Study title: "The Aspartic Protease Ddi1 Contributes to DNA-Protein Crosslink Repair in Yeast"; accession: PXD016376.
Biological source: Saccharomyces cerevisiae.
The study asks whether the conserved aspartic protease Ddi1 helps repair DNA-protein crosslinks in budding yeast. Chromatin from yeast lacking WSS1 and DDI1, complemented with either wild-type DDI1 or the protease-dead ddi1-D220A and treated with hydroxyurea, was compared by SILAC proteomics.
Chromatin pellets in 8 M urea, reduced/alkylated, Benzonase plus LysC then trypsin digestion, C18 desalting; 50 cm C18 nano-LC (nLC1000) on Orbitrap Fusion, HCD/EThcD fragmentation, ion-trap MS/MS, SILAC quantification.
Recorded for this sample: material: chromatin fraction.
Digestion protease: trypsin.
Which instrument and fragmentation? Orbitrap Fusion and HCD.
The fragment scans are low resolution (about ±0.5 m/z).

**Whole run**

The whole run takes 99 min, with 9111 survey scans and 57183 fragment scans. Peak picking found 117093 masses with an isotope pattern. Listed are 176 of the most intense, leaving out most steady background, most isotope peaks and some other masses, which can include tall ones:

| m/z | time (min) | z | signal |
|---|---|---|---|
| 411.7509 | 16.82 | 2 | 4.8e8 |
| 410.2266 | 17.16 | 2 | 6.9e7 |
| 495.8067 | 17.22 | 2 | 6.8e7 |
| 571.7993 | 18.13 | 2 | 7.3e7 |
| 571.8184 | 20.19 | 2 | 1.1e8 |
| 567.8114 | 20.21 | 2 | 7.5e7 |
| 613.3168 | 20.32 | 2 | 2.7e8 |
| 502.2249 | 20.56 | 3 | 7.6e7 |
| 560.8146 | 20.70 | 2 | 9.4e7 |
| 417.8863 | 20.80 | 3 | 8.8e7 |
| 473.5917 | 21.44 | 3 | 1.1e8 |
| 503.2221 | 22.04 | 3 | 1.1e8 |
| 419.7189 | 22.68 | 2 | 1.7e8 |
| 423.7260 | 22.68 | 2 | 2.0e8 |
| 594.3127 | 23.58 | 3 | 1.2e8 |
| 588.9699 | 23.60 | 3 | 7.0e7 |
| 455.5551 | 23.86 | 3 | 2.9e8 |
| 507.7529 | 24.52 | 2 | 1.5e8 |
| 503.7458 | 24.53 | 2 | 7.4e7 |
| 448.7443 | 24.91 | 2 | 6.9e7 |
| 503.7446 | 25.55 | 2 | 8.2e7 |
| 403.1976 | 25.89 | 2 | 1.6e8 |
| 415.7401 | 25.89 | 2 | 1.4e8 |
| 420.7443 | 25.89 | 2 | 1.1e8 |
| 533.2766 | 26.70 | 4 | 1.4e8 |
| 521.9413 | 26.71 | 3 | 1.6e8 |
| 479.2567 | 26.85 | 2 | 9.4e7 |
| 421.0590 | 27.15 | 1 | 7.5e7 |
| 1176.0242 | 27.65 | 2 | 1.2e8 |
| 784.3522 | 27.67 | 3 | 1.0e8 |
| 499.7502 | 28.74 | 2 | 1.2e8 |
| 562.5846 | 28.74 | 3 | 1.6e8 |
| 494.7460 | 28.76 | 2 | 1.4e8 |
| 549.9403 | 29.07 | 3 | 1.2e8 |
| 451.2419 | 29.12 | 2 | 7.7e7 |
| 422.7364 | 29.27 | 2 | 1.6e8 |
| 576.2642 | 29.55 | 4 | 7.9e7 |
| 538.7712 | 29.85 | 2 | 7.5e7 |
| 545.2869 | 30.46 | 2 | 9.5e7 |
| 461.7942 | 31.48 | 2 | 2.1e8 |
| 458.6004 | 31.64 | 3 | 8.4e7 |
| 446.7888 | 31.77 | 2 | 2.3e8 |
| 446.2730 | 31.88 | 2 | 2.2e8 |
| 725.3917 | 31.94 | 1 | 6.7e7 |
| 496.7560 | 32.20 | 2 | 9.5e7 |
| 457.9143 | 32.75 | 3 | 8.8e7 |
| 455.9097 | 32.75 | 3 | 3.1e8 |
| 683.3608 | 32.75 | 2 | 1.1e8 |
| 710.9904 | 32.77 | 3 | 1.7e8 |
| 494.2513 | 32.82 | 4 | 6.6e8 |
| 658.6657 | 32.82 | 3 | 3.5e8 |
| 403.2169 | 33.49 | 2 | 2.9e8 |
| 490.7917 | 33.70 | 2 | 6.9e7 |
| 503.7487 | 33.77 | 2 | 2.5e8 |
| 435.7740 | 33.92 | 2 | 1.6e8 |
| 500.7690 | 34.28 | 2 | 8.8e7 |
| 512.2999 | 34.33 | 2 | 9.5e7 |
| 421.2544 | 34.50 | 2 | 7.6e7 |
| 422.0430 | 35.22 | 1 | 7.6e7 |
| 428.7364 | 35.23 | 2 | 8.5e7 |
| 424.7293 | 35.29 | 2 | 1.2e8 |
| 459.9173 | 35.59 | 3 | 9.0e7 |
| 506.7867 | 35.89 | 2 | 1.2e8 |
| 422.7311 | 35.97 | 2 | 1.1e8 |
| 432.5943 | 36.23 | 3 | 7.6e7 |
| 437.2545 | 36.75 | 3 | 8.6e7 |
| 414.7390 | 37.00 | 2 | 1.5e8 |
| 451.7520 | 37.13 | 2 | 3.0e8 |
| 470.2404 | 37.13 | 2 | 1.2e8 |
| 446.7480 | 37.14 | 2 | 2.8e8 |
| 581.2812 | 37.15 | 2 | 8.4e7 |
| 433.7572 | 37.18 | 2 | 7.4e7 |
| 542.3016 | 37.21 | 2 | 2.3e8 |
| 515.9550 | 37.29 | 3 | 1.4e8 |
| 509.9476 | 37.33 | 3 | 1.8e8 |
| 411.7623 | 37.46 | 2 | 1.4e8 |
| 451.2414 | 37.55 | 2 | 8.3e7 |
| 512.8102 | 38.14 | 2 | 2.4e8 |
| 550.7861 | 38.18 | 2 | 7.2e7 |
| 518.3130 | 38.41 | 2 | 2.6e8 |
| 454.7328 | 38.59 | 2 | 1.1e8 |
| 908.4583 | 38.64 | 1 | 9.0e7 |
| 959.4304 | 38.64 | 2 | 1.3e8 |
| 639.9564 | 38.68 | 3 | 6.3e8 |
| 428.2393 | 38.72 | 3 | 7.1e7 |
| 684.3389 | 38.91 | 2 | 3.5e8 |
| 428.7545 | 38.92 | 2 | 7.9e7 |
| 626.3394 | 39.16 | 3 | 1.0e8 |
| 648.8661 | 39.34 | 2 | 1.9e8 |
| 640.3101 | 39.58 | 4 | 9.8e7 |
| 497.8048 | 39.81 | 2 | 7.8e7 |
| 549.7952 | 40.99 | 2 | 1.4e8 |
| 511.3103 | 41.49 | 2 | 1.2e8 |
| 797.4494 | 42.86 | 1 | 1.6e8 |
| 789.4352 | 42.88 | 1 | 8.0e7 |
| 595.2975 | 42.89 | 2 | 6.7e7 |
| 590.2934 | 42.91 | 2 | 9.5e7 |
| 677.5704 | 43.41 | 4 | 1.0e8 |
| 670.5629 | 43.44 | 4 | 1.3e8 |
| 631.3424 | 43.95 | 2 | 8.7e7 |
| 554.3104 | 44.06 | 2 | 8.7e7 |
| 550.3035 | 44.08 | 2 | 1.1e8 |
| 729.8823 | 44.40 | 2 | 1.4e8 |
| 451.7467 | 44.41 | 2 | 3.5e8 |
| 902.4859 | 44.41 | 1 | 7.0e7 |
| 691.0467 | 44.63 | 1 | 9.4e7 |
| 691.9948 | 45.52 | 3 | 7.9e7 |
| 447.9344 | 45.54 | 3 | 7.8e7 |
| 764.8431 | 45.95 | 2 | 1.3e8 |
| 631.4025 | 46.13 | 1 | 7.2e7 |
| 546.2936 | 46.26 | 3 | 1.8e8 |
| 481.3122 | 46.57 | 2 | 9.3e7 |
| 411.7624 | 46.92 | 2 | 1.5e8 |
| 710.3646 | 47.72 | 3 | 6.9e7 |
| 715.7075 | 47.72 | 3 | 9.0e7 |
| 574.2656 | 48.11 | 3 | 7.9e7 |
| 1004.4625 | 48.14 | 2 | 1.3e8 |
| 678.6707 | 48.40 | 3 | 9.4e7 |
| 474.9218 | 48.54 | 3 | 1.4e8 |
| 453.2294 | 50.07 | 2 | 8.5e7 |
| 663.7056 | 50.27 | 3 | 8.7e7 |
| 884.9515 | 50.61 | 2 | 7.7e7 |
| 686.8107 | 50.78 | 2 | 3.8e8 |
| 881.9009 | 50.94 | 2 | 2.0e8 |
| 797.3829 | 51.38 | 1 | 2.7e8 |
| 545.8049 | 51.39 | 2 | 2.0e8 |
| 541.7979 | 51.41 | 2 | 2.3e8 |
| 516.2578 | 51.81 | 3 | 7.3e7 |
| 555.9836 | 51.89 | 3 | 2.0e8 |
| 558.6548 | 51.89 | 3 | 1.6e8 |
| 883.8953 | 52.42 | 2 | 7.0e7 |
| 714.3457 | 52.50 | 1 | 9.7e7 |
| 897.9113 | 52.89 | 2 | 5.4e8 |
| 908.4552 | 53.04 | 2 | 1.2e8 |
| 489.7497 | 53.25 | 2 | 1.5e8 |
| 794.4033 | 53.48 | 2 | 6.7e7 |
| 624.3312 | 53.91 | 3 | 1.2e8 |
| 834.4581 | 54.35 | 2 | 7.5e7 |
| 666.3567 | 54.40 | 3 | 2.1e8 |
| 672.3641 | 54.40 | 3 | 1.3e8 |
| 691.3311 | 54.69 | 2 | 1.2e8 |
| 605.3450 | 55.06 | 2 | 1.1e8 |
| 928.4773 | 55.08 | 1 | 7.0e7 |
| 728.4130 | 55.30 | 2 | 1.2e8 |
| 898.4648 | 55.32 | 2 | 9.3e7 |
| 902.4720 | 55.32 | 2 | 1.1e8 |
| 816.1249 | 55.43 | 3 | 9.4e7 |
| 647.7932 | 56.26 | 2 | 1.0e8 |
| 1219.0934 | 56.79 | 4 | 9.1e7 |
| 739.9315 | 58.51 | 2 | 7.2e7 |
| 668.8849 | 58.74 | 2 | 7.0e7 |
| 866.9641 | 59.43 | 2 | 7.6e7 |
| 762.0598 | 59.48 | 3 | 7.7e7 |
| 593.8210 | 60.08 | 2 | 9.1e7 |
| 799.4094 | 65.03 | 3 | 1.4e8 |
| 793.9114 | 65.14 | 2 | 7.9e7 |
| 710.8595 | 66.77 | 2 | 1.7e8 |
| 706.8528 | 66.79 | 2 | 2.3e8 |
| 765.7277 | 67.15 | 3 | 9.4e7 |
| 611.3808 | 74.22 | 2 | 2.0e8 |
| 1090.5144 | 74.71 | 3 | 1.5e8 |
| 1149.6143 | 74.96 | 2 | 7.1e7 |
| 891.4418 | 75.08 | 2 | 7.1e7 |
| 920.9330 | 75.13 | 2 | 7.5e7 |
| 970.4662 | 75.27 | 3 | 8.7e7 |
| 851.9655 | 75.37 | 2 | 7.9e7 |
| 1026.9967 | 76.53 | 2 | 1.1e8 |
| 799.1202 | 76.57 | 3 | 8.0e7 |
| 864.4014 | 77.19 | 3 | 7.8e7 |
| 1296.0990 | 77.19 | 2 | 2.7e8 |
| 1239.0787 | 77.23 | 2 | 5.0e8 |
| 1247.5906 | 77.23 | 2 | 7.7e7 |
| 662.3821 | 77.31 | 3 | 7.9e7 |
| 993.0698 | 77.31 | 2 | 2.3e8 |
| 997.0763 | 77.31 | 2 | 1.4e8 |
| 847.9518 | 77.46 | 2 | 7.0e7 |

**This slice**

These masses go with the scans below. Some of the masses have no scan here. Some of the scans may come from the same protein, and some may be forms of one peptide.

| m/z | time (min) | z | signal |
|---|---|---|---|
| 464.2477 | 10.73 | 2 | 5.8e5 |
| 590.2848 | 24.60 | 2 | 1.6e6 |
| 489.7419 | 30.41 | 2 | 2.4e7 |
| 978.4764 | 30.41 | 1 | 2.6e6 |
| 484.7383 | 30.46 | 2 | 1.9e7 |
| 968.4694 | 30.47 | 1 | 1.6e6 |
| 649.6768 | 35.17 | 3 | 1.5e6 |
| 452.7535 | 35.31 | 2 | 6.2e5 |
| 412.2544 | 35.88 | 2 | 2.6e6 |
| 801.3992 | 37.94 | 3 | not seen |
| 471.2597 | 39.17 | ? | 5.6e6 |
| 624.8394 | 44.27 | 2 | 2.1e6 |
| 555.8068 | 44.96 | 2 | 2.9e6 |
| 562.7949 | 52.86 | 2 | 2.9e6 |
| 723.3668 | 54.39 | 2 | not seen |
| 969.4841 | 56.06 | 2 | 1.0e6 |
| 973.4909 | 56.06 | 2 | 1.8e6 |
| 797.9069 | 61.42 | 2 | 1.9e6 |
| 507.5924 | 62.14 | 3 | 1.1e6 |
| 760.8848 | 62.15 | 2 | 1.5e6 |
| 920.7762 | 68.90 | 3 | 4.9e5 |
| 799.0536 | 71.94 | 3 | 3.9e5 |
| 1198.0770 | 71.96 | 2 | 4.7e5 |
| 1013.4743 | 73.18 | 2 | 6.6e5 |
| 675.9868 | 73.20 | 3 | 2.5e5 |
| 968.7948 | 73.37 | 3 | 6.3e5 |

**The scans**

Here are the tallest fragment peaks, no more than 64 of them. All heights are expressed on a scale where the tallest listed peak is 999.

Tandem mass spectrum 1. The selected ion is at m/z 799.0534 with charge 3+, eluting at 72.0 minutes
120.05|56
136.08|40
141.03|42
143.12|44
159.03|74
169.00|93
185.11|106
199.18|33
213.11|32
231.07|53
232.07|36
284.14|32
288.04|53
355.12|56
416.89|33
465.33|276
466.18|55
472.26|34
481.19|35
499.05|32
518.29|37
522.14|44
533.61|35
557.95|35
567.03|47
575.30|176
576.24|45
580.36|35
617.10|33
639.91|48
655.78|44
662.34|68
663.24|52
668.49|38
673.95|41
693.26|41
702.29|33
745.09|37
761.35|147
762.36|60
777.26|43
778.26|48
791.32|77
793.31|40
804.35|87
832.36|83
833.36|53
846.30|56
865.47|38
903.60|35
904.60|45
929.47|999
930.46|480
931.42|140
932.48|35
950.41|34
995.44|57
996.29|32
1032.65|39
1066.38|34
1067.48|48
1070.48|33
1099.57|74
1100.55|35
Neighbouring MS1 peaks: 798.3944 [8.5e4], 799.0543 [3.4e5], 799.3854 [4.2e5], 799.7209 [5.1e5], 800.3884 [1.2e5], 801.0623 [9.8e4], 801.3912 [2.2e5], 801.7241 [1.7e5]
ID: LAAC(cam)FVDSMATEGIPAWGYGLR(+10)
Probability correct: 99%
Assigned peaks: F immonium at 120.05, Y immonium at 136.08, W immonium at 159.03, y1 or b2 at 185.11, y3 at 355.12, y8^2 at 465.33, y4 at 518.29, y5 at 575.30, y5 M+1 at 576.24, b6 at 662.34, y6 at 761.35, y6 M+1 at 762.36, b7 at 777.26, y7 at 832.36, y7 M+1 at 833.36, y8 at 929.47, y8 M+1 at 930.46, b9 at 995.44, b9 M+1 at 996.29, b10 at 1066.38, y19^2 at 1070.48, y10 at 1099.57, y10 M+1 at 1100.55

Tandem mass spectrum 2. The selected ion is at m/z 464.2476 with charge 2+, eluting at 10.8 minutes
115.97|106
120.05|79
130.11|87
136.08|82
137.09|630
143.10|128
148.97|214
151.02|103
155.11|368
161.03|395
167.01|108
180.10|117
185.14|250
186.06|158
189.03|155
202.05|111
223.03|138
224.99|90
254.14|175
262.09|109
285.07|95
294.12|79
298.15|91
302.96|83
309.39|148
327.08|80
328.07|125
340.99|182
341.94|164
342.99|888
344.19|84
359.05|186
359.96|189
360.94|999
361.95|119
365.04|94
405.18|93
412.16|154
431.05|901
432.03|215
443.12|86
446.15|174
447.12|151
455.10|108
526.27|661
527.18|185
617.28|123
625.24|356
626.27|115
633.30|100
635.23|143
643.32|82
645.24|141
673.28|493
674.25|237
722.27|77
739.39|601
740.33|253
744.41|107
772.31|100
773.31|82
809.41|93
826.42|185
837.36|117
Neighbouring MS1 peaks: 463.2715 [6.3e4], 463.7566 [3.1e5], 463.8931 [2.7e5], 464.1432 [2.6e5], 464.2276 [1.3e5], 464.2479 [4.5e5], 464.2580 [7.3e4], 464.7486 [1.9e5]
ID: TSNVNNLR(+10)
Probability correct: 99%
Assigned peaks: a2 at 161.03, y1 at 185.14, b2 at 189.03, b3-H2O at 285.07, y2 at 298.15, y3 at 412.16, y4 at 526.27, y4 M+1 at 527.18, y5 at 625.24, y5 M+1 at 626.27, y6-NH3 at 722.27, y6 at 739.39, y6 M+1 at 740.33, y7-NH3 at 809.41, y7 at 826.42

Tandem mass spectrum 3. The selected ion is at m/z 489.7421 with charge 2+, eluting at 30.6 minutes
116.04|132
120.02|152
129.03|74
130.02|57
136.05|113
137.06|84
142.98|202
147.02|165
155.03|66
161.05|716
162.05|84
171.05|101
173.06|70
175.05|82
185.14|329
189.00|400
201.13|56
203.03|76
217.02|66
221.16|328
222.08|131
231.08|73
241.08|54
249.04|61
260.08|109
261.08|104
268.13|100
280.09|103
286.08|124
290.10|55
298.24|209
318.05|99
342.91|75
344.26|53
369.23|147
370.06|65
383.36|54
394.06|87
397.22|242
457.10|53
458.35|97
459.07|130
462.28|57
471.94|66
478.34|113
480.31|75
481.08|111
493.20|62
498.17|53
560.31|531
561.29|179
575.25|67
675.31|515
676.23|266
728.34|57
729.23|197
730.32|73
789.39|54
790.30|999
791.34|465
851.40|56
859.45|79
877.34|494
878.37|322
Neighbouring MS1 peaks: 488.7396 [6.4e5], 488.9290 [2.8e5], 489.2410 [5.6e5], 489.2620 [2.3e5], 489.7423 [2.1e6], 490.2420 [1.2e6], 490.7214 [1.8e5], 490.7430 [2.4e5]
ID: TSDDYVLR(+10)
Probability correct: 99%
Assigned peaks: Y immonium at 136.05, a2 at 161.05, b2-H2O at 171.05, y1 at 185.14, b2 at 189.00, y2-H2O at 280.09, b3-H2O at 286.08, y2 at 298.24, y3 at 397.22, y4 at 560.31, y4 M+1 at 561.29, y5 at 675.31, y5 M+1 at 676.23, y6 at 790.30, y6 M+1 at 791.34, y7-H2O at 859.45, y7 at 877.34, y7 M+1 at 878.37

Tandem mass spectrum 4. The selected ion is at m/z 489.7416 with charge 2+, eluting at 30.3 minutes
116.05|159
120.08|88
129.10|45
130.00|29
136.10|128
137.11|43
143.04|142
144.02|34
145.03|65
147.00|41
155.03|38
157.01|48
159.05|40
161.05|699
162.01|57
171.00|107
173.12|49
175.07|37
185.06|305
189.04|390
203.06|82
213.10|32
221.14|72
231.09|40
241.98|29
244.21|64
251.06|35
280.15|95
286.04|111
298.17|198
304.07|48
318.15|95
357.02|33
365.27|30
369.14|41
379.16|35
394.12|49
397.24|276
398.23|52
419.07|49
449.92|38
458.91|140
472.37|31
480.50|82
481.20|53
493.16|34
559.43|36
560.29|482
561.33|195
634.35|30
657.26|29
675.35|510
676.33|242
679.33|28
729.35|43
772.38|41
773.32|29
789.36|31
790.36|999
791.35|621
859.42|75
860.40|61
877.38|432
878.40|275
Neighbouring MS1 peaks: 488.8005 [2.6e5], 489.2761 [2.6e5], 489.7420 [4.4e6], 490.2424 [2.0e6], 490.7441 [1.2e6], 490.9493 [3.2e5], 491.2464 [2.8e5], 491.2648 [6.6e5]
The same precursor as scan 3 and at about the same time. Recurring here: scan 3's b2, y1, y2, y3, y4, y5, y6 and y7.
ID: TSDDYVLR(+10)
Probability correct: 99%
Assigned peaks: Y immonium at 136.10, a2 at 161.05, b2-H2O at 171.00, y1 at 185.06, b2 at 189.04, y2-H2O at 280.15, b3-H2O at 286.04, y2 at 298.17, b3 at 304.07, y3-H2O at 379.16, y3 at 397.24, y3 M+1 at 398.23, b4 at 419.07, p-H2O^2 at 480.50, y4 at 560.29, y4 M+1 at 561.33, y5-H2O at 657.26, y5 at 675.35, y5 M+1 at 676.33, y6-H2O at 772.38, y6 at 790.36, y6 M+1 at 791.35, y7-H2O at 859.42, y7 at 877.38, y7 M+1 at 878.40

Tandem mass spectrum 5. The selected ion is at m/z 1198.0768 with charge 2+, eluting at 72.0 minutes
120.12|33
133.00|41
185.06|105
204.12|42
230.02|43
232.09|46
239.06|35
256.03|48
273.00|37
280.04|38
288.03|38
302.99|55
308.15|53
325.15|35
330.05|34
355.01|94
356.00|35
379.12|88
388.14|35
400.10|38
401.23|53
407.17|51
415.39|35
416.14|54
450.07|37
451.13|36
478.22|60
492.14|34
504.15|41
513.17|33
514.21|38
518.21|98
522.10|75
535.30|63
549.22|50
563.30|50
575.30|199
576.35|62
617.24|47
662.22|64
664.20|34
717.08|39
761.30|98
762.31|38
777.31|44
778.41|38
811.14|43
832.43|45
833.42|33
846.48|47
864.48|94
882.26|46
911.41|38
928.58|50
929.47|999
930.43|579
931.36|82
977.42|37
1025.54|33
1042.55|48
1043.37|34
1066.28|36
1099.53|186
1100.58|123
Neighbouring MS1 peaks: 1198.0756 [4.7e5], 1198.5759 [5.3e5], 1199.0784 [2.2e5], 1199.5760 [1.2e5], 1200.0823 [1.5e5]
The same neutral mass as scan 1, at another charge and at about the same time. Recurring here: scan 1's b7, y3, y4, y5, y6, y7, y8 and y10.
ID: LAAC(cam)FVDSMATEGIPAWGYGLR(+10)
Probability correct: 99%
Assigned peaks: F immonium at 120.12, y1 or b2 at 185.06, b3 at 256.03, y3 at 355.01, a4 at 388.14, b4 at 416.14, y4 at 518.21, a5 at 535.30, b5 at 563.30, y5 at 575.30, y5 M+1 at 576.35, b6 at 662.22, y6 at 761.30, y6 M+1 at 762.31, b7 at 777.31, y7 at 832.43, b8 at 864.48, y8-H2O at 911.41, y8 at 929.47, y8 M+1 at 930.43, b9-H2O at 977.42, y9-NH3 at 1025.54, y9 at 1042.55, y9 M+1 at 1043.37, y10 at 1099.53, y10 M+1 at 1100.58

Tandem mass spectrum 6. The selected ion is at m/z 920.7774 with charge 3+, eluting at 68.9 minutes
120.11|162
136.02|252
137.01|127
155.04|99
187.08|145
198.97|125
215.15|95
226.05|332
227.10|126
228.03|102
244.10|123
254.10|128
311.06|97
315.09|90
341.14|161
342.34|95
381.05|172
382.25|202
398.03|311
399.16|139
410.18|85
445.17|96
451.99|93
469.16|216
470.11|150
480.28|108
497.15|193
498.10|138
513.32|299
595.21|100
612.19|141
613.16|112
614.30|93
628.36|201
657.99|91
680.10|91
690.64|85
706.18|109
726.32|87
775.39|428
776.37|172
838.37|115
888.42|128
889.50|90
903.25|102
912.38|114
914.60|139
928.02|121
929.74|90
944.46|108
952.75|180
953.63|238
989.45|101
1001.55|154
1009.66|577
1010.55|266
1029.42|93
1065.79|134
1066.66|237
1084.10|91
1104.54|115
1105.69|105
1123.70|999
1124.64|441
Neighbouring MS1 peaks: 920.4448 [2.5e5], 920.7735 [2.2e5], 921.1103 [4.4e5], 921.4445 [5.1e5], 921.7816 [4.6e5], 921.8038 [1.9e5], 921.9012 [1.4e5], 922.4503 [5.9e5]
ID: ENDGVDIINR(+10)EYLDDTLFDMQVK(+8)
Probability correct: 99%
Assigned peaks: F immonium at 120.11, Y immonium at 136.02, y1 at 155.04, b2-H2O at 226.05, b2 at 244.10, y2 at 254.10, b3-H2O at 341.14, y3 at 382.25, b4-H2O at 398.03, b5-H2O at 497.15, y4 at 513.32, b6-H2O at 612.19, y5 at 628.36, b7-NH3 at 726.32, y6 at 775.39, y6 M+1 at 776.37, b8-H2O at 838.37, y7 at 888.42, y7 M+1 at 889.50, y8 at 989.45, y16^2 at 1009.66, y9 at 1104.54, y18^2 at 1123.70

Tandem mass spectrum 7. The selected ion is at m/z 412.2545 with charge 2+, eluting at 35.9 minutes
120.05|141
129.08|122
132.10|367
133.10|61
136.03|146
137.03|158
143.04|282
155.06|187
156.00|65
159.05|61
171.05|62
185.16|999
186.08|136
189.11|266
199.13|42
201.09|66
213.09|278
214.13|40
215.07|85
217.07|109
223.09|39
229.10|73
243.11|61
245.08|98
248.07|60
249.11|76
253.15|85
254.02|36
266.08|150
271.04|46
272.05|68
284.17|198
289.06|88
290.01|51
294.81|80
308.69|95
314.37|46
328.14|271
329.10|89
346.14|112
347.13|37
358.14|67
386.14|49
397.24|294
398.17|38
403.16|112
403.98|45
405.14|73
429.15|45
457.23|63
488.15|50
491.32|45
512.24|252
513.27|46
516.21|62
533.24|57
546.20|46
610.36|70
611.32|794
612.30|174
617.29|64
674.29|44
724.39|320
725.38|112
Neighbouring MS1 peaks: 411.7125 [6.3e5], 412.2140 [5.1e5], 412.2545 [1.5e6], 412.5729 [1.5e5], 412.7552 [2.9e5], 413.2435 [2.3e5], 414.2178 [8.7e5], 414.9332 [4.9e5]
ID: VLVDLEK(+8)
Probability correct: 99%
Assigned peaks: y1-H2O at 137.03, y1 at 155.06, a2 at 185.16, b2 at 213.09, y2-H2O at 266.08, y2 or a3 at 284.17, y3 at 397.24, y3 M+1 at 398.17, p-H2O^2 at 403.16, y4 at 512.24, y4 M+1 at 513.27, y5 at 611.32, y5 M+1 at 612.30, y6 at 724.39, y6 M+1 at 725.38

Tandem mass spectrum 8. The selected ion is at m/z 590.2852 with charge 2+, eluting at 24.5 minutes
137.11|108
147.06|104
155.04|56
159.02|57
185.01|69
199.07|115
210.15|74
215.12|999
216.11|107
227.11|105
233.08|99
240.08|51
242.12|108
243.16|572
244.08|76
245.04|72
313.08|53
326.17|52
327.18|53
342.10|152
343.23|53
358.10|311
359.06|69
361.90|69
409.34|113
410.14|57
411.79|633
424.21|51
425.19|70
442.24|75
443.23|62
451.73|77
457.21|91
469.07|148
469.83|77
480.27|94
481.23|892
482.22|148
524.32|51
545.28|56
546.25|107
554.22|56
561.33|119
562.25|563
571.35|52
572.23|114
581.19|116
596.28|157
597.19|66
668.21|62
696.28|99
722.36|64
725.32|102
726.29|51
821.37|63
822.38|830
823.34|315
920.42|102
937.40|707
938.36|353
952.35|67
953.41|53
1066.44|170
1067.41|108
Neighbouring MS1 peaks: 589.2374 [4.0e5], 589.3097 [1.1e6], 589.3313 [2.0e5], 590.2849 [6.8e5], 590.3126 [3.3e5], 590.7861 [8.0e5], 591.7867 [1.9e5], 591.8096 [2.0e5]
ID: IEDPEDPAASK(+8)
Probability correct: 99%
Assigned peaks: y1-H2O at 137.11, y1 at 155.04, a2 at 215.12, y2 at 242.12, b2 at 243.16, y3 at 313.08, b3 at 358.10, b3 M+1 at 359.06, y8^2 at 411.79, y9^2 at 469.07, y5 at 481.23, y5 M+1 at 482.22, p-H2O^2 at 581.19, y6 at 596.28, y6 M+1 at 597.19, y7 at 725.32, y7 M+1 at 726.29, y8 at 822.38, y8 M+1 at 823.34, y9-NH3 or b9-H2O at 920.42, y9 at 937.40, y10 at 1066.44, y10 M+1 at 1067.41

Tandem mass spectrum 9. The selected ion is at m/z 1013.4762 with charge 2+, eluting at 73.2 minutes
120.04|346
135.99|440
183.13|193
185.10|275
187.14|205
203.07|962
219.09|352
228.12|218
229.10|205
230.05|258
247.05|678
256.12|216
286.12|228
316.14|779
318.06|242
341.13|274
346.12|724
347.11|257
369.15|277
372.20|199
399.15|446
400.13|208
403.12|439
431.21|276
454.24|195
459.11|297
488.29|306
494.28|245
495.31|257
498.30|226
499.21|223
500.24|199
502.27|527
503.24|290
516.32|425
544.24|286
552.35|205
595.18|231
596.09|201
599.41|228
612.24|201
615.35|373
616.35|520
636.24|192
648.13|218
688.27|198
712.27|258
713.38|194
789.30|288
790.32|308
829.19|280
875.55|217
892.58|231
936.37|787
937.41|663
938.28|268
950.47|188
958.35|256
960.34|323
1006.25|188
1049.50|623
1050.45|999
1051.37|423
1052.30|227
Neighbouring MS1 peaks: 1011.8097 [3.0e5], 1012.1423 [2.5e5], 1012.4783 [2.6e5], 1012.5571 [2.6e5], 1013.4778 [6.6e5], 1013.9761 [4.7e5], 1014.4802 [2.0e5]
ID: YTNDGLEAIIFTAEGDMR(+10)
Probability correct: 99%
Assigned peaks: F immonium at 120.04, y1 at 185.10, b2-H2O at 247.05, y2 at 316.14, y3 at 431.21, y4 at 488.29, b4 at 494.28, a6 at 636.24, y6 at 688.27, y7 at 789.30, y8 at 936.37, y9 at 1049.50

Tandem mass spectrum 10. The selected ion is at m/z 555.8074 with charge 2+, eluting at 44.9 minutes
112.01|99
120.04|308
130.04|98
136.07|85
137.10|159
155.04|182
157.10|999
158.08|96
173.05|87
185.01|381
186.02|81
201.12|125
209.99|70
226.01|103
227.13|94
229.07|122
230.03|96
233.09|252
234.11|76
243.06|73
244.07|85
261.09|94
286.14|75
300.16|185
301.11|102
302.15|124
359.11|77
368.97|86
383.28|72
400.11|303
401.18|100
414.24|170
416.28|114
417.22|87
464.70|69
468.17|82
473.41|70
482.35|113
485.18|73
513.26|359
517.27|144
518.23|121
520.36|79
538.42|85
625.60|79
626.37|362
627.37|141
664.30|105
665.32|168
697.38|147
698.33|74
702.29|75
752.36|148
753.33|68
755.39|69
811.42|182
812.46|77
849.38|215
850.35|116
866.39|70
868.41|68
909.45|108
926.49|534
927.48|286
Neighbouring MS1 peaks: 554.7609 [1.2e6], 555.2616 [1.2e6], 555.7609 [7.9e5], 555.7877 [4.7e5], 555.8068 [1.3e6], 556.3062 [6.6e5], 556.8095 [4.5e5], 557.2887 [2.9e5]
ID: ALDNALINMK(+8)
Probability correct: 99%
Assigned peaks: y1-H2O at 137.10, y1 at 155.04, a2 at 157.10, b2 at 185.01, y2 at 286.14, b3 at 300.16, y3-NH3 at 383.28, y3 at 400.11, y3 M+1 at 401.18, b4 at 414.24, b5-NH3 at 468.17, b5 at 485.18, y4 at 513.26, y9^2 at 520.36, y5 at 626.37, y5 M+1 at 627.37, y6 at 697.38, y6 M+1 at 698.33, y7 at 811.42, y7 M+1 at 812.46, y8-NH3 at 909.45, y8 at 926.49, y8 M+1 at 927.48

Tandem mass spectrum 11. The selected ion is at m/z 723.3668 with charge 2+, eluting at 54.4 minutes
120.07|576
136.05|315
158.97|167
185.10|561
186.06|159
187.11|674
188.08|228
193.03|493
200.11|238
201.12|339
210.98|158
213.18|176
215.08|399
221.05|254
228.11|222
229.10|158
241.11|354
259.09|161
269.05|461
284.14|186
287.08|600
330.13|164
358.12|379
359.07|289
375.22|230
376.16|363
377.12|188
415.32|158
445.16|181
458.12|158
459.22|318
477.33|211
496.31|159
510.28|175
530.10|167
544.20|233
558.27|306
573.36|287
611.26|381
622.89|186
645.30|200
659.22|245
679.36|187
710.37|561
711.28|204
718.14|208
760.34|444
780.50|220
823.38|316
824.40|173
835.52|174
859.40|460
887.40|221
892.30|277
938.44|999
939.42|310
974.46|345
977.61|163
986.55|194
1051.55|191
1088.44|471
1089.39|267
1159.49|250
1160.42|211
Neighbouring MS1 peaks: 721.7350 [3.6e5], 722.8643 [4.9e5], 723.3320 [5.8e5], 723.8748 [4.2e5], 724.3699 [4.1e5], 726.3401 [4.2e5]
ID: GYSSIDIVTTSFR
Probability correct: 99%
Assigned peaks: F immonium at 120.07, Y immonium at 136.05, a2 at 193.03, b2 at 221.05, y4 at 510.28, y5 at 611.26, y6 at 710.37, y6 M+1 at 711.28, y7 at 823.38, y7 M+1 at 824.40, b8 at 835.52, y8 at 938.44, y8 M+1 at 939.42, y9 at 1051.55

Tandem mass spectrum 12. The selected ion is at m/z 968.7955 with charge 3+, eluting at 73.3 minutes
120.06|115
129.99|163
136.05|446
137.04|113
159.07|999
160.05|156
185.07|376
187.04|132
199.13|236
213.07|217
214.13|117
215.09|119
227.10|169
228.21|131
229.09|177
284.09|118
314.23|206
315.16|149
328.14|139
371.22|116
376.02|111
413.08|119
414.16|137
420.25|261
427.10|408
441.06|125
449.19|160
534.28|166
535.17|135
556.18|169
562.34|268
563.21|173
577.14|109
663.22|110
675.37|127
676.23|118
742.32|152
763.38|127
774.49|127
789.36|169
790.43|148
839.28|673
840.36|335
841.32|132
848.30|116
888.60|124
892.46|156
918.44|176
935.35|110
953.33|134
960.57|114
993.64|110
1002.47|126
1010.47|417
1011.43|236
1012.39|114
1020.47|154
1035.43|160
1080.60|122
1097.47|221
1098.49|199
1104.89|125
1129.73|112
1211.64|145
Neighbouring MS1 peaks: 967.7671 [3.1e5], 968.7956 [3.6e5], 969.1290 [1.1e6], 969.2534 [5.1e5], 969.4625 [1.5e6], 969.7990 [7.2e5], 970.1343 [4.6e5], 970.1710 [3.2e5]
ID: IIDGYQVETPDYWLNSGNPWEIER(+10)
Probability correct: 99%
Assigned peaks: Y immonium at 136.05, W immonium at 159.07, y1 at 185.07, a2 at 199.13, b2 at 227.10, y2 or a3 at 314.23, a4 at 371.22, y6^2 at 420.25, y3 at 427.10, a5 at 534.28, y4 at 556.18, b5 at 562.34, y5 at 742.32, b7 at 789.36, y6 at 839.28, y6 M+1 at 840.36, b8 at 918.44, y7 at 953.33, b9-NH3 at 1002.47, y8 at 1010.47, y8 M+1 at 1011.43, y9 at 1097.47, y10 at 1211.64

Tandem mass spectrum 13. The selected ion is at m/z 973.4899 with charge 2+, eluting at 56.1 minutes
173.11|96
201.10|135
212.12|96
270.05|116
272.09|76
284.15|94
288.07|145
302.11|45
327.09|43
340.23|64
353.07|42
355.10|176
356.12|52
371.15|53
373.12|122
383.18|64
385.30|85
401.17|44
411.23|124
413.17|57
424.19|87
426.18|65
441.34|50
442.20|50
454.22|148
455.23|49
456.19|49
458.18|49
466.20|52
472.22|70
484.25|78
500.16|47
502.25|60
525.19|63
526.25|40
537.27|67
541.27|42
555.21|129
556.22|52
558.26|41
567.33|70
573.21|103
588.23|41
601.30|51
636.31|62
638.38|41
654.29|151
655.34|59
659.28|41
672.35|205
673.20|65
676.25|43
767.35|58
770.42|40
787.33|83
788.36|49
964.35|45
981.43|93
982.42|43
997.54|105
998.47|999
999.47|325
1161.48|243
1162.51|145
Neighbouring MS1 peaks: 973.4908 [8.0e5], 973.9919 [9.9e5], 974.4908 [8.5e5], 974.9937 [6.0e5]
ID: AESITAVLYPNDNFAQGK(+8)
Probability correct: 99%
Assigned peaks: a2 at 173.11, b2 at 201.10, y2 at 212.12, b3-H2O at 270.05, b3 at 288.07, y3 at 340.23, a4 at 373.12, b4-H2O at 383.18, b4 at 401.17, y4 at 411.23, b5-H2O at 484.25, b5 at 502.25, y5-NH3 at 541.27, b6-H2O at 555.21, y5 at 558.26, b6 at 573.21, b7-H2O or y6-H2O at 654.29, y6 or b7 at 672.35, b8-H2O at 767.35, y7-NH3 at 770.42, y7 at 787.33, y7 M+1 at 788.36, y9-NH3 at 981.43, y9-NH3 M+1 at 982.42, y9 at 998.47, y9 M+1 at 999.47, y10 at 1161.48, y10 M+1 at 1162.51

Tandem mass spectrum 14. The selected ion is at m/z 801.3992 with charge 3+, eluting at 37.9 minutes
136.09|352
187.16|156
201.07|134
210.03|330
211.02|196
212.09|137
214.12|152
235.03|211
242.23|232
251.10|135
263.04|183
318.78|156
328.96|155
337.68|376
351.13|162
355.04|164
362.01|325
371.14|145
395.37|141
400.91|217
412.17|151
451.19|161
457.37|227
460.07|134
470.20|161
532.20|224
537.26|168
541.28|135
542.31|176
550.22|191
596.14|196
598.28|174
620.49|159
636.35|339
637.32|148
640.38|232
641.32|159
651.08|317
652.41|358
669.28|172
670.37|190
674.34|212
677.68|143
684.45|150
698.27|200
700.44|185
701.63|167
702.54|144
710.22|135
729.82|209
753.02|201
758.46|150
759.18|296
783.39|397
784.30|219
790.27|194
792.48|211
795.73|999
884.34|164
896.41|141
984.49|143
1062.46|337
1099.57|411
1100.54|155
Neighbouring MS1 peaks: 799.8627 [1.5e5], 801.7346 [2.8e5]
ID: GRVVEVC(cam)LADLQGSEDHSFRK
Probability correct: 99%
Assigned peaks: b2 at 214.12, y5^2 at 337.68, y6^2 or b4-NH3 at 395.37, b7^2 at 400.91, b4 at 412.17, b8^2 at 457.37, y4 at 537.26, b5 at 541.28, b10^2 at 550.22, y10^2 at 596.14, b6 at 640.38, y11^2 at 652.41, y5 at 674.34, y12^2 at 710.22, b7-NH3 at 783.39, b7-NH3 M+1 at 784.30, p-H2O^3 at 795.73, b8-NH3 at 896.41, b9 at 984.49, y9 at 1062.46, b10 at 1099.57, b10 M+1 at 1100.54

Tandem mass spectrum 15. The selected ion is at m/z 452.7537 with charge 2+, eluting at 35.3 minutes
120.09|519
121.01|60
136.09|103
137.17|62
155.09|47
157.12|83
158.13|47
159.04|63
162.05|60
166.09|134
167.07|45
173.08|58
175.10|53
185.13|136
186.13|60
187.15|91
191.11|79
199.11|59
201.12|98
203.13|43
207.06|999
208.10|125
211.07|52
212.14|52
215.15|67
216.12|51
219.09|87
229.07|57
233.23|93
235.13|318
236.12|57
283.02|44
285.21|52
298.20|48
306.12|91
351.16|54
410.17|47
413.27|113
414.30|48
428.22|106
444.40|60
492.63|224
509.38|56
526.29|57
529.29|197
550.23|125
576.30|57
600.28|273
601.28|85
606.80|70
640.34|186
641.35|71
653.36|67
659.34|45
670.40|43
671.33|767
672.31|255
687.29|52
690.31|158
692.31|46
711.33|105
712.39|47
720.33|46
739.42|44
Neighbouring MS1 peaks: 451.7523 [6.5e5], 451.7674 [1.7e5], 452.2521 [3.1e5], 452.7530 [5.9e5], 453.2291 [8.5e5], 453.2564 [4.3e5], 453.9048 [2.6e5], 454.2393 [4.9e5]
ID: RQQLNVF
Probability correct: 50%
Also possible: other (prob. 50%)
Assigned peaks: F immonium at 120.09, y1 at 166.09, b2 at 285.21, b3 at 413.27, b4-NH3 at 509.38, b4 at 526.29, b5 at 640.34, b5 M+1 at 641.35, b6 at 739.42

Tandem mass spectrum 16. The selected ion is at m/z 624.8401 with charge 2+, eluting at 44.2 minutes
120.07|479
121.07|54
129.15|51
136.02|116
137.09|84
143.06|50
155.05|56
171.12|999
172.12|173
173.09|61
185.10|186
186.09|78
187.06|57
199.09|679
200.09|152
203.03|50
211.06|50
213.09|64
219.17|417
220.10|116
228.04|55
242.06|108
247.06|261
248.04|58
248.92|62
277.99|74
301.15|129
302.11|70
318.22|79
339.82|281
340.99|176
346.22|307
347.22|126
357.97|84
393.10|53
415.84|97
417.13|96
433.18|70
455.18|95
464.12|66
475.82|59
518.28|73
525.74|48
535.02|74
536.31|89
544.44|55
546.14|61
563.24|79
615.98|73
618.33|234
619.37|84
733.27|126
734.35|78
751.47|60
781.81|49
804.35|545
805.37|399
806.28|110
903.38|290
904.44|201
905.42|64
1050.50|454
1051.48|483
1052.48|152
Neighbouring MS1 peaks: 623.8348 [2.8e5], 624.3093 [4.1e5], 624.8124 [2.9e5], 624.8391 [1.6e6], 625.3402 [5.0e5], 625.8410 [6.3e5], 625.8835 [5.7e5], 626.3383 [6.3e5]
ID: VVFVADYNVSK(+8)
Probability correct: 99%
Assigned peaks: F immonium at 120.07, Y immonium at 136.02, y1 at 155.05, a2 at 171.12, b2 at 199.09, y2 at 242.06, a3 at 318.22, b3 at 346.22, y4 at 455.18, y9^2 at 525.74, p-H2O^2 at 615.98, y5 at 618.33, y5 M+1 at 619.37, y6 at 733.27, y6 M+1 at 734.35, y7 at 804.35, y8 at 903.38, y8 M+1 at 904.44, y9 at 1050.50

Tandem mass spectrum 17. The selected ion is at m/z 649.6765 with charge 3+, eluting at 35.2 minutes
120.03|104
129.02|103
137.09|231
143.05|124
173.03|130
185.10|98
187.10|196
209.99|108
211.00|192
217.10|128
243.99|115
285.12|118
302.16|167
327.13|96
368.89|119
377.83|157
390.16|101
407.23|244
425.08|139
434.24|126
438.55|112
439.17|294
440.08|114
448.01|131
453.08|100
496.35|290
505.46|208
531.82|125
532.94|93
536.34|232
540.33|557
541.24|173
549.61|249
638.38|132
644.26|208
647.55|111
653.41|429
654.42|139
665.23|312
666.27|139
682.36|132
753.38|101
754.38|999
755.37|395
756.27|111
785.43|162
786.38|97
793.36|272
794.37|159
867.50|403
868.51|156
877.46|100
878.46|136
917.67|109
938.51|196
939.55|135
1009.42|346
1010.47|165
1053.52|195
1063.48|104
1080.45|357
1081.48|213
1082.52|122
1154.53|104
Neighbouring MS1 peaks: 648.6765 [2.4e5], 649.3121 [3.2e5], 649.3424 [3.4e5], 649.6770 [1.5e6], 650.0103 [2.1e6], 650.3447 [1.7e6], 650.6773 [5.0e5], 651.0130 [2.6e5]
ID: K(+8)GNVEEQTDALTITHFK(+8)
Probability correct: 99%
Assigned peaks: F immonium at 120.03, y1-H2O at 137.09, y2-NH3 at 285.12, y2 at 302.16, y5^2 at 327.13, y6^2 at 377.83, b4-NH3 at 390.16, b4 at 407.23, y7^2 at 434.24, y3 at 439.17, y3 M+1 at 440.08, b8^2 at 448.01, b9-H2O^2 at 496.35, b9^2 at 505.46, b10-H2O^2 at 531.82, b5 at 536.34, y4 at 540.33, y4 M+1 at 541.24, y5 at 653.41, y5 M+1 at 654.42, b6 at 665.23, b6 M+1 at 666.27, y6 at 754.38, y6 M+1 at 755.37, b7 at 793.36, b7 M+1 at 794.37, y7 at 867.50, y7 M+1 at 868.51, y15^2 at 877.46, y8 at 938.51, y8 M+1 at 939.55, b9 at 1009.42, b9 M+1 at 1010.47, y9 at 1053.52, b10 at 1080.45, b10 M+1 at 1081.48, y10 at 1154.53

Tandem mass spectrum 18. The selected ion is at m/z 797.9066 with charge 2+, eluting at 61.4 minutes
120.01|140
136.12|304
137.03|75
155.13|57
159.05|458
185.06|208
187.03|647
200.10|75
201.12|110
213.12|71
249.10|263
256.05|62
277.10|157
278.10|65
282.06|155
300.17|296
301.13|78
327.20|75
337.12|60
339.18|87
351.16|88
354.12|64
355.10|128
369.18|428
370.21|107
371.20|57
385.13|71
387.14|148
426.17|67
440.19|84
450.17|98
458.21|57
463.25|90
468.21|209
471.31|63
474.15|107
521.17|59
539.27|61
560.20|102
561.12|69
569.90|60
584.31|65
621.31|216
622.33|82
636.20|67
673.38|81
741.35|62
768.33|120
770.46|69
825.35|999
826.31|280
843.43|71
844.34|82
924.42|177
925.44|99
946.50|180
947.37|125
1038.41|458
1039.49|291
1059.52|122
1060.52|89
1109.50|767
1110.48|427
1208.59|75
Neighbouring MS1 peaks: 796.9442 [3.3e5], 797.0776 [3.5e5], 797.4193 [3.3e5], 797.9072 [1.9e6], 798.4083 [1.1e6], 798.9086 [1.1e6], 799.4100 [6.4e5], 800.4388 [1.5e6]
ID: SVLSVANVGFFSSDR(+10)
Probability correct: 99%
Assigned peaks: F immonium at 120.01, a2 at 159.05, y1 at 185.06, b2 at 187.03, b3-H2O or y2-H2O at 282.06, y2 or b3 at 300.17, b4-H2O at 369.18, b4-H2O M+1 at 370.21, y3 or b4 at 387.14, a5 at 458.21, b5-H2O at 468.21, y4 at 474.15, b6-H2O at 539.27, y5 at 621.31, y5 M+1 at 622.33, y6 at 768.33, b8 at 770.46, y7 at 825.35, y7 M+1 at 826.31, y8 at 924.42, y8 M+1 at 925.44, a10 at 946.50, y9 at 1038.41, y9 M+1 at 1039.49, y10 at 1109.50, y10 M+1 at 1110.48

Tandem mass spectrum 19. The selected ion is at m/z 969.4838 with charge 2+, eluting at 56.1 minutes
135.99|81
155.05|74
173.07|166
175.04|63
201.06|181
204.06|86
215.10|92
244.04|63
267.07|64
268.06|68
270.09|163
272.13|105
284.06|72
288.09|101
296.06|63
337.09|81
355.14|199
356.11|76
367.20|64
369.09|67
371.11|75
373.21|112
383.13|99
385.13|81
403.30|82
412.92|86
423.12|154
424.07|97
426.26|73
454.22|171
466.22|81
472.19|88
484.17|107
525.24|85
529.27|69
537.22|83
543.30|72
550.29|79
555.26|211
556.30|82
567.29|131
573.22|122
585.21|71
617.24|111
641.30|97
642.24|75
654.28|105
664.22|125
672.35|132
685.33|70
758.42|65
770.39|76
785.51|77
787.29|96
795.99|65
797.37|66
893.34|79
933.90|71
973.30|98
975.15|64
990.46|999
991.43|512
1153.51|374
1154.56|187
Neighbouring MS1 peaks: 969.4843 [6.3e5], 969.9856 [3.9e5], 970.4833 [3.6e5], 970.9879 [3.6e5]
Relative to scan 13, the neutral mass is about 8.01 Da lighter. The peaks in common include scan 13's b2, b3 and b6. Moved by the same mass: scan 13's y2 to 204.06, y4 to 403.30, y5 to 550.29, y9 to 990.46, y10 to 1153.51.
ID: AESITAVLYPNDNFAQGK
Probability correct: 99%
Assigned peaks: Y immonium at 135.99, a2 at 173.07, b2 at 201.06, y2 at 204.06, b3-H2O at 270.09, b3 at 288.09, a4 at 373.21, b4-H2O at 383.13, y4-H2O at 385.13, y4 at 403.30, b5-H2O at 484.17, y5 at 550.29, b6-H2O at 555.26, b6-H2O M+1 at 556.30, b6 at 573.22, b7-H2O at 654.28, y6 at 664.22, b7 at 672.35, b8 at 785.51, y8 at 893.34, y17^2 at 933.90, y9 at 990.46, y9 M+1 at 991.43, y10 at 1153.51, y10 M+1 at 1154.56

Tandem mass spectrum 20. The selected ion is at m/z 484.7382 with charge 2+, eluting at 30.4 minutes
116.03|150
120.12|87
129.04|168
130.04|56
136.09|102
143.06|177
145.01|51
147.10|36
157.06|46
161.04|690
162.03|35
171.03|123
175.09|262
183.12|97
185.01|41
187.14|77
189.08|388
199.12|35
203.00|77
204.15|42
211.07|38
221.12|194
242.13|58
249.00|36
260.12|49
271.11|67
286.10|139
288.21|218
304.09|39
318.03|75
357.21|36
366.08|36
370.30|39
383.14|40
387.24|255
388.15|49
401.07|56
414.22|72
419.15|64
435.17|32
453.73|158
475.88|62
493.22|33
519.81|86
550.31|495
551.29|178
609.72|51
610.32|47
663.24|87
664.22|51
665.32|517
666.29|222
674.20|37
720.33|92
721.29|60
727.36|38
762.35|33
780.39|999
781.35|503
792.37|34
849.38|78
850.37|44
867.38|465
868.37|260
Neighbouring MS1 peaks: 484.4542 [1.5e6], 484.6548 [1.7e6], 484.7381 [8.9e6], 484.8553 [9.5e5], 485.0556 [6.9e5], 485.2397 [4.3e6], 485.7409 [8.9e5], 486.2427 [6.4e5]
Against scan 4, this peptide measures about 10.01 Da lighter. Shared peaks include that scan's b2, b3 and b4. Moved by the same mass: that scan's y1 to 175.09, y2 to 288.21, y3 to 387.24, y4 to 550.31, y5 to 665.32.
ID: TSDDYVLR
Probability correct: 99%
Assigned peaks: Y immonium at 136.09, y1-H2O at 157.06, a2 at 161.04, b2-H2O at 171.03, y1 at 175.09, b2 at 189.08, y2-NH3 at 271.11, b3-H2O at 286.10, y2 at 288.21, b3 at 304.09, y3-NH3 at 370.30, y3 at 387.24, y3 M+1 at 388.15, b4-H2O at 401.07, b4 at 419.15, y4 at 550.31, y4 M+1 at 551.29, b6-H2O at 663.24, y5 at 665.32, y5 M+1 at 666.29, y6-H2O at 762.35, y6 at 780.39, y6 M+1 at 781.35, y7-H2O at 849.38, y7 at 867.38, y7 M+1 at 868.37

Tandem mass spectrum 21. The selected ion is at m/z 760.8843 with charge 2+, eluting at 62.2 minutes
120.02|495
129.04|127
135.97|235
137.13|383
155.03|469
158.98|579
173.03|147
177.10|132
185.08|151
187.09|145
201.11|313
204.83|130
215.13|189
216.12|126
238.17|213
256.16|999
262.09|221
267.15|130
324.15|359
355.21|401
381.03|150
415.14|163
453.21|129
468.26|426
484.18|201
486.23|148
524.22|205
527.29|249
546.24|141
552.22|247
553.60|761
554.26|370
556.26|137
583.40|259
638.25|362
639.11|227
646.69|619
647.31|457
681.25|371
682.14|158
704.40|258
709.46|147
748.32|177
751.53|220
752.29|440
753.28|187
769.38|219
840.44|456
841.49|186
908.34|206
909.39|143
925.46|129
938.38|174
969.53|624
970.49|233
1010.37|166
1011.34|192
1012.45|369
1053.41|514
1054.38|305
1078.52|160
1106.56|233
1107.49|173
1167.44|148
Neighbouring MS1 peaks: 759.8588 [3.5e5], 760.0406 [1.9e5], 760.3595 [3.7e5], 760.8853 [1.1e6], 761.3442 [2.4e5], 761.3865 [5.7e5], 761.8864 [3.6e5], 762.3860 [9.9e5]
ID: LDWHEAWDIVTK(+8)
Probability correct: 99%
Assigned peaks: y1-H2O at 137.13, y1 at 155.03, W immonium at 158.98, a2 at 201.11, y2-H2O at 238.17, y2 at 256.16, y3 at 355.21, b3 at 415.14, y4 at 468.26, a4 at 524.22, b8^2 at 527.29, b4 at 552.22, y9^2 at 554.26, y5 at 583.40, y10^2 at 646.69, b5 at 681.25, b5 M+1 at 682.14, y11^2 at 704.40, y6 at 769.38, y7 at 840.44, y7 M+1 at 841.49, b7 at 938.38, y8 at 969.53, y8 M+1 at 970.49, b8 at 1053.41, b8 M+1 at 1054.38, y9 at 1106.56, y9 M+1 at 1107.49

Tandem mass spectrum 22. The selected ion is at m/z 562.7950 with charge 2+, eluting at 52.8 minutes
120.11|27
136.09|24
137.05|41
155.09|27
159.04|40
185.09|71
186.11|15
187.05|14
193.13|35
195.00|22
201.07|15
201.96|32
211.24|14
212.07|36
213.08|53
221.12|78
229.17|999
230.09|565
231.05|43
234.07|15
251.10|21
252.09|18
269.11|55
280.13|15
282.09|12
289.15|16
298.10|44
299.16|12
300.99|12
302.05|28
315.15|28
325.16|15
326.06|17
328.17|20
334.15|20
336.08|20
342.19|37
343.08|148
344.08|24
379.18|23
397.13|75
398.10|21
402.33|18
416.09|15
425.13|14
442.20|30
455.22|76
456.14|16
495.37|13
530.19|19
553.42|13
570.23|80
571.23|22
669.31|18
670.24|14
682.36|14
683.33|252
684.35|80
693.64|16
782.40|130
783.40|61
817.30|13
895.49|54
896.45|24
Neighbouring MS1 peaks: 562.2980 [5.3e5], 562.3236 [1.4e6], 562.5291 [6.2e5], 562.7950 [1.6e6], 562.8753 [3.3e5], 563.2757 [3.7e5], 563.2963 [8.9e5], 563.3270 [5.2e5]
ID: DNLVIDWNK(+8)
Probability correct: 99%
Assigned peaks: y1-H2O at 137.05, y1 at 155.09, W immonium at 159.04, a2 at 201.96, b2-H2O at 212.07, b2-NH3 at 213.08, y2-H2O at 251.10, y2 at 269.11, a3 at 315.15, y5^2 at 342.19, b3 at 343.08, b4 at 442.20, y3 at 455.22, y3 M+1 at 456.14, y4 at 570.23, y4 M+1 at 571.23, y5 at 683.33, y5 M+1 at 684.35, y6 at 782.40, y6 M+1 at 783.40, y7 at 895.49, y7 M+1 at 896.45

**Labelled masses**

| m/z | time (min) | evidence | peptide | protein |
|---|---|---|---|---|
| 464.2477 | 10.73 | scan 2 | TSNVNNLR(+10) | GPH1 |
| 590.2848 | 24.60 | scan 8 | IEDPEDPAASK(+8) | GPH1 |
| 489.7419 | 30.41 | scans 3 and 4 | TSDDYVLR(+10) | RPS1A (or a close relative) |
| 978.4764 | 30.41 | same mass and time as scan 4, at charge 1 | TSDDYVLR(+10) | RPS1A (or a close relative) |
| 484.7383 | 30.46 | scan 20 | TSDDYVLR | RPS1A (or a close relative) |
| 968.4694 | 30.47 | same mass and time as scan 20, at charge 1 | TSDDYVLR | RPS1A (or a close relative) |
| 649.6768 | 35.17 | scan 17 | K(+8)GNVEEQTDALTITHFK(+8) | RVS167 |
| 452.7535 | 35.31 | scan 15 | RQQLNVF (only a guess) | GPH1, if the peptide is right |
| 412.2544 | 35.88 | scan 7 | VLVDLEK(+8) | GPH1 |
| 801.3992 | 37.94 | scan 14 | GRVVEVC(cam)LADLQGSEDHSFRK | RPS1A (or a close relative) |
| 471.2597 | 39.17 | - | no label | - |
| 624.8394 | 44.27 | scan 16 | VVFVADYNVSK(+8) | GPH1 |
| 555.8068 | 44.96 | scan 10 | ALDNALINMK(+8) | GPH1 |
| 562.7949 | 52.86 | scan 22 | DNLVIDWNK(+8) | GPH1 |
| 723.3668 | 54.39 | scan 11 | GYSSIDIVTTSFR | RFC4 |
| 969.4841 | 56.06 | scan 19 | AESITAVLYPNDNFAQGK | GPH1 |
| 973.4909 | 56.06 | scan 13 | AESITAVLYPNDNFAQGK(+8) | GPH1 |
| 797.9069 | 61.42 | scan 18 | SVLSVANVGFFSSDR(+10) | GPH1 |
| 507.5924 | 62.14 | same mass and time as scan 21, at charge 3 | LDWHEAWDIVTK(+8) | GPH1 |
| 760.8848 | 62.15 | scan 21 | LDWHEAWDIVTK(+8) | GPH1 |
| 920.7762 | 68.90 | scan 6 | ENDGVDIINR(+10)EYLDDTLFDMQVK(+8) | GPH1 |
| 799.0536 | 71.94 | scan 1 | LAAC(cam)FVDSMATEGIPAWGYGLR(+10) | GPH1 |
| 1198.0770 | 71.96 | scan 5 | LAAC(cam)FVDSMATEGIPAWGYGLR(+10) | GPH1 |
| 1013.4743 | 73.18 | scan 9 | YTNDGLEAIIFTAEGDMR(+10) | RFC4 |
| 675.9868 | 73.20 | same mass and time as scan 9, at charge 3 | YTNDGLEAIIFTAEGDMR(+10) | RFC4 |
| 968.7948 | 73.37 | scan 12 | IIDGYQVETPDYWLNSGNPWEIER(+10) | GPH1 |

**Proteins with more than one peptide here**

- Scans 1, 2, 5, 6, 7, 8, 10, 12, 13, 16, 18, 19, 21 and 22: 12 peptides of Glycogen phosphorylase (GPH1, P06738). These scans cover residues 101-109, 134-154, 192-213, 223-246, 294-301, 331-348, 403-421, 608-630, 713-723 and 872-886 of its 902 residues. Scan 15 may belong here too.
- Scans 3, 4, 14 and 20: 2 peptides of Small ribosomal subunit protein eS1A (RPS1A, P33442). These scans cover residues 63-83 and 129-136 of its 255 residues. Each could also come from a close relative.
- Scans 9 and 11: 2 peptides of Replication factor C subunit 4 (RFC4, P40339). These scans cover residues 186-203 and 260-272 of its 323 residues.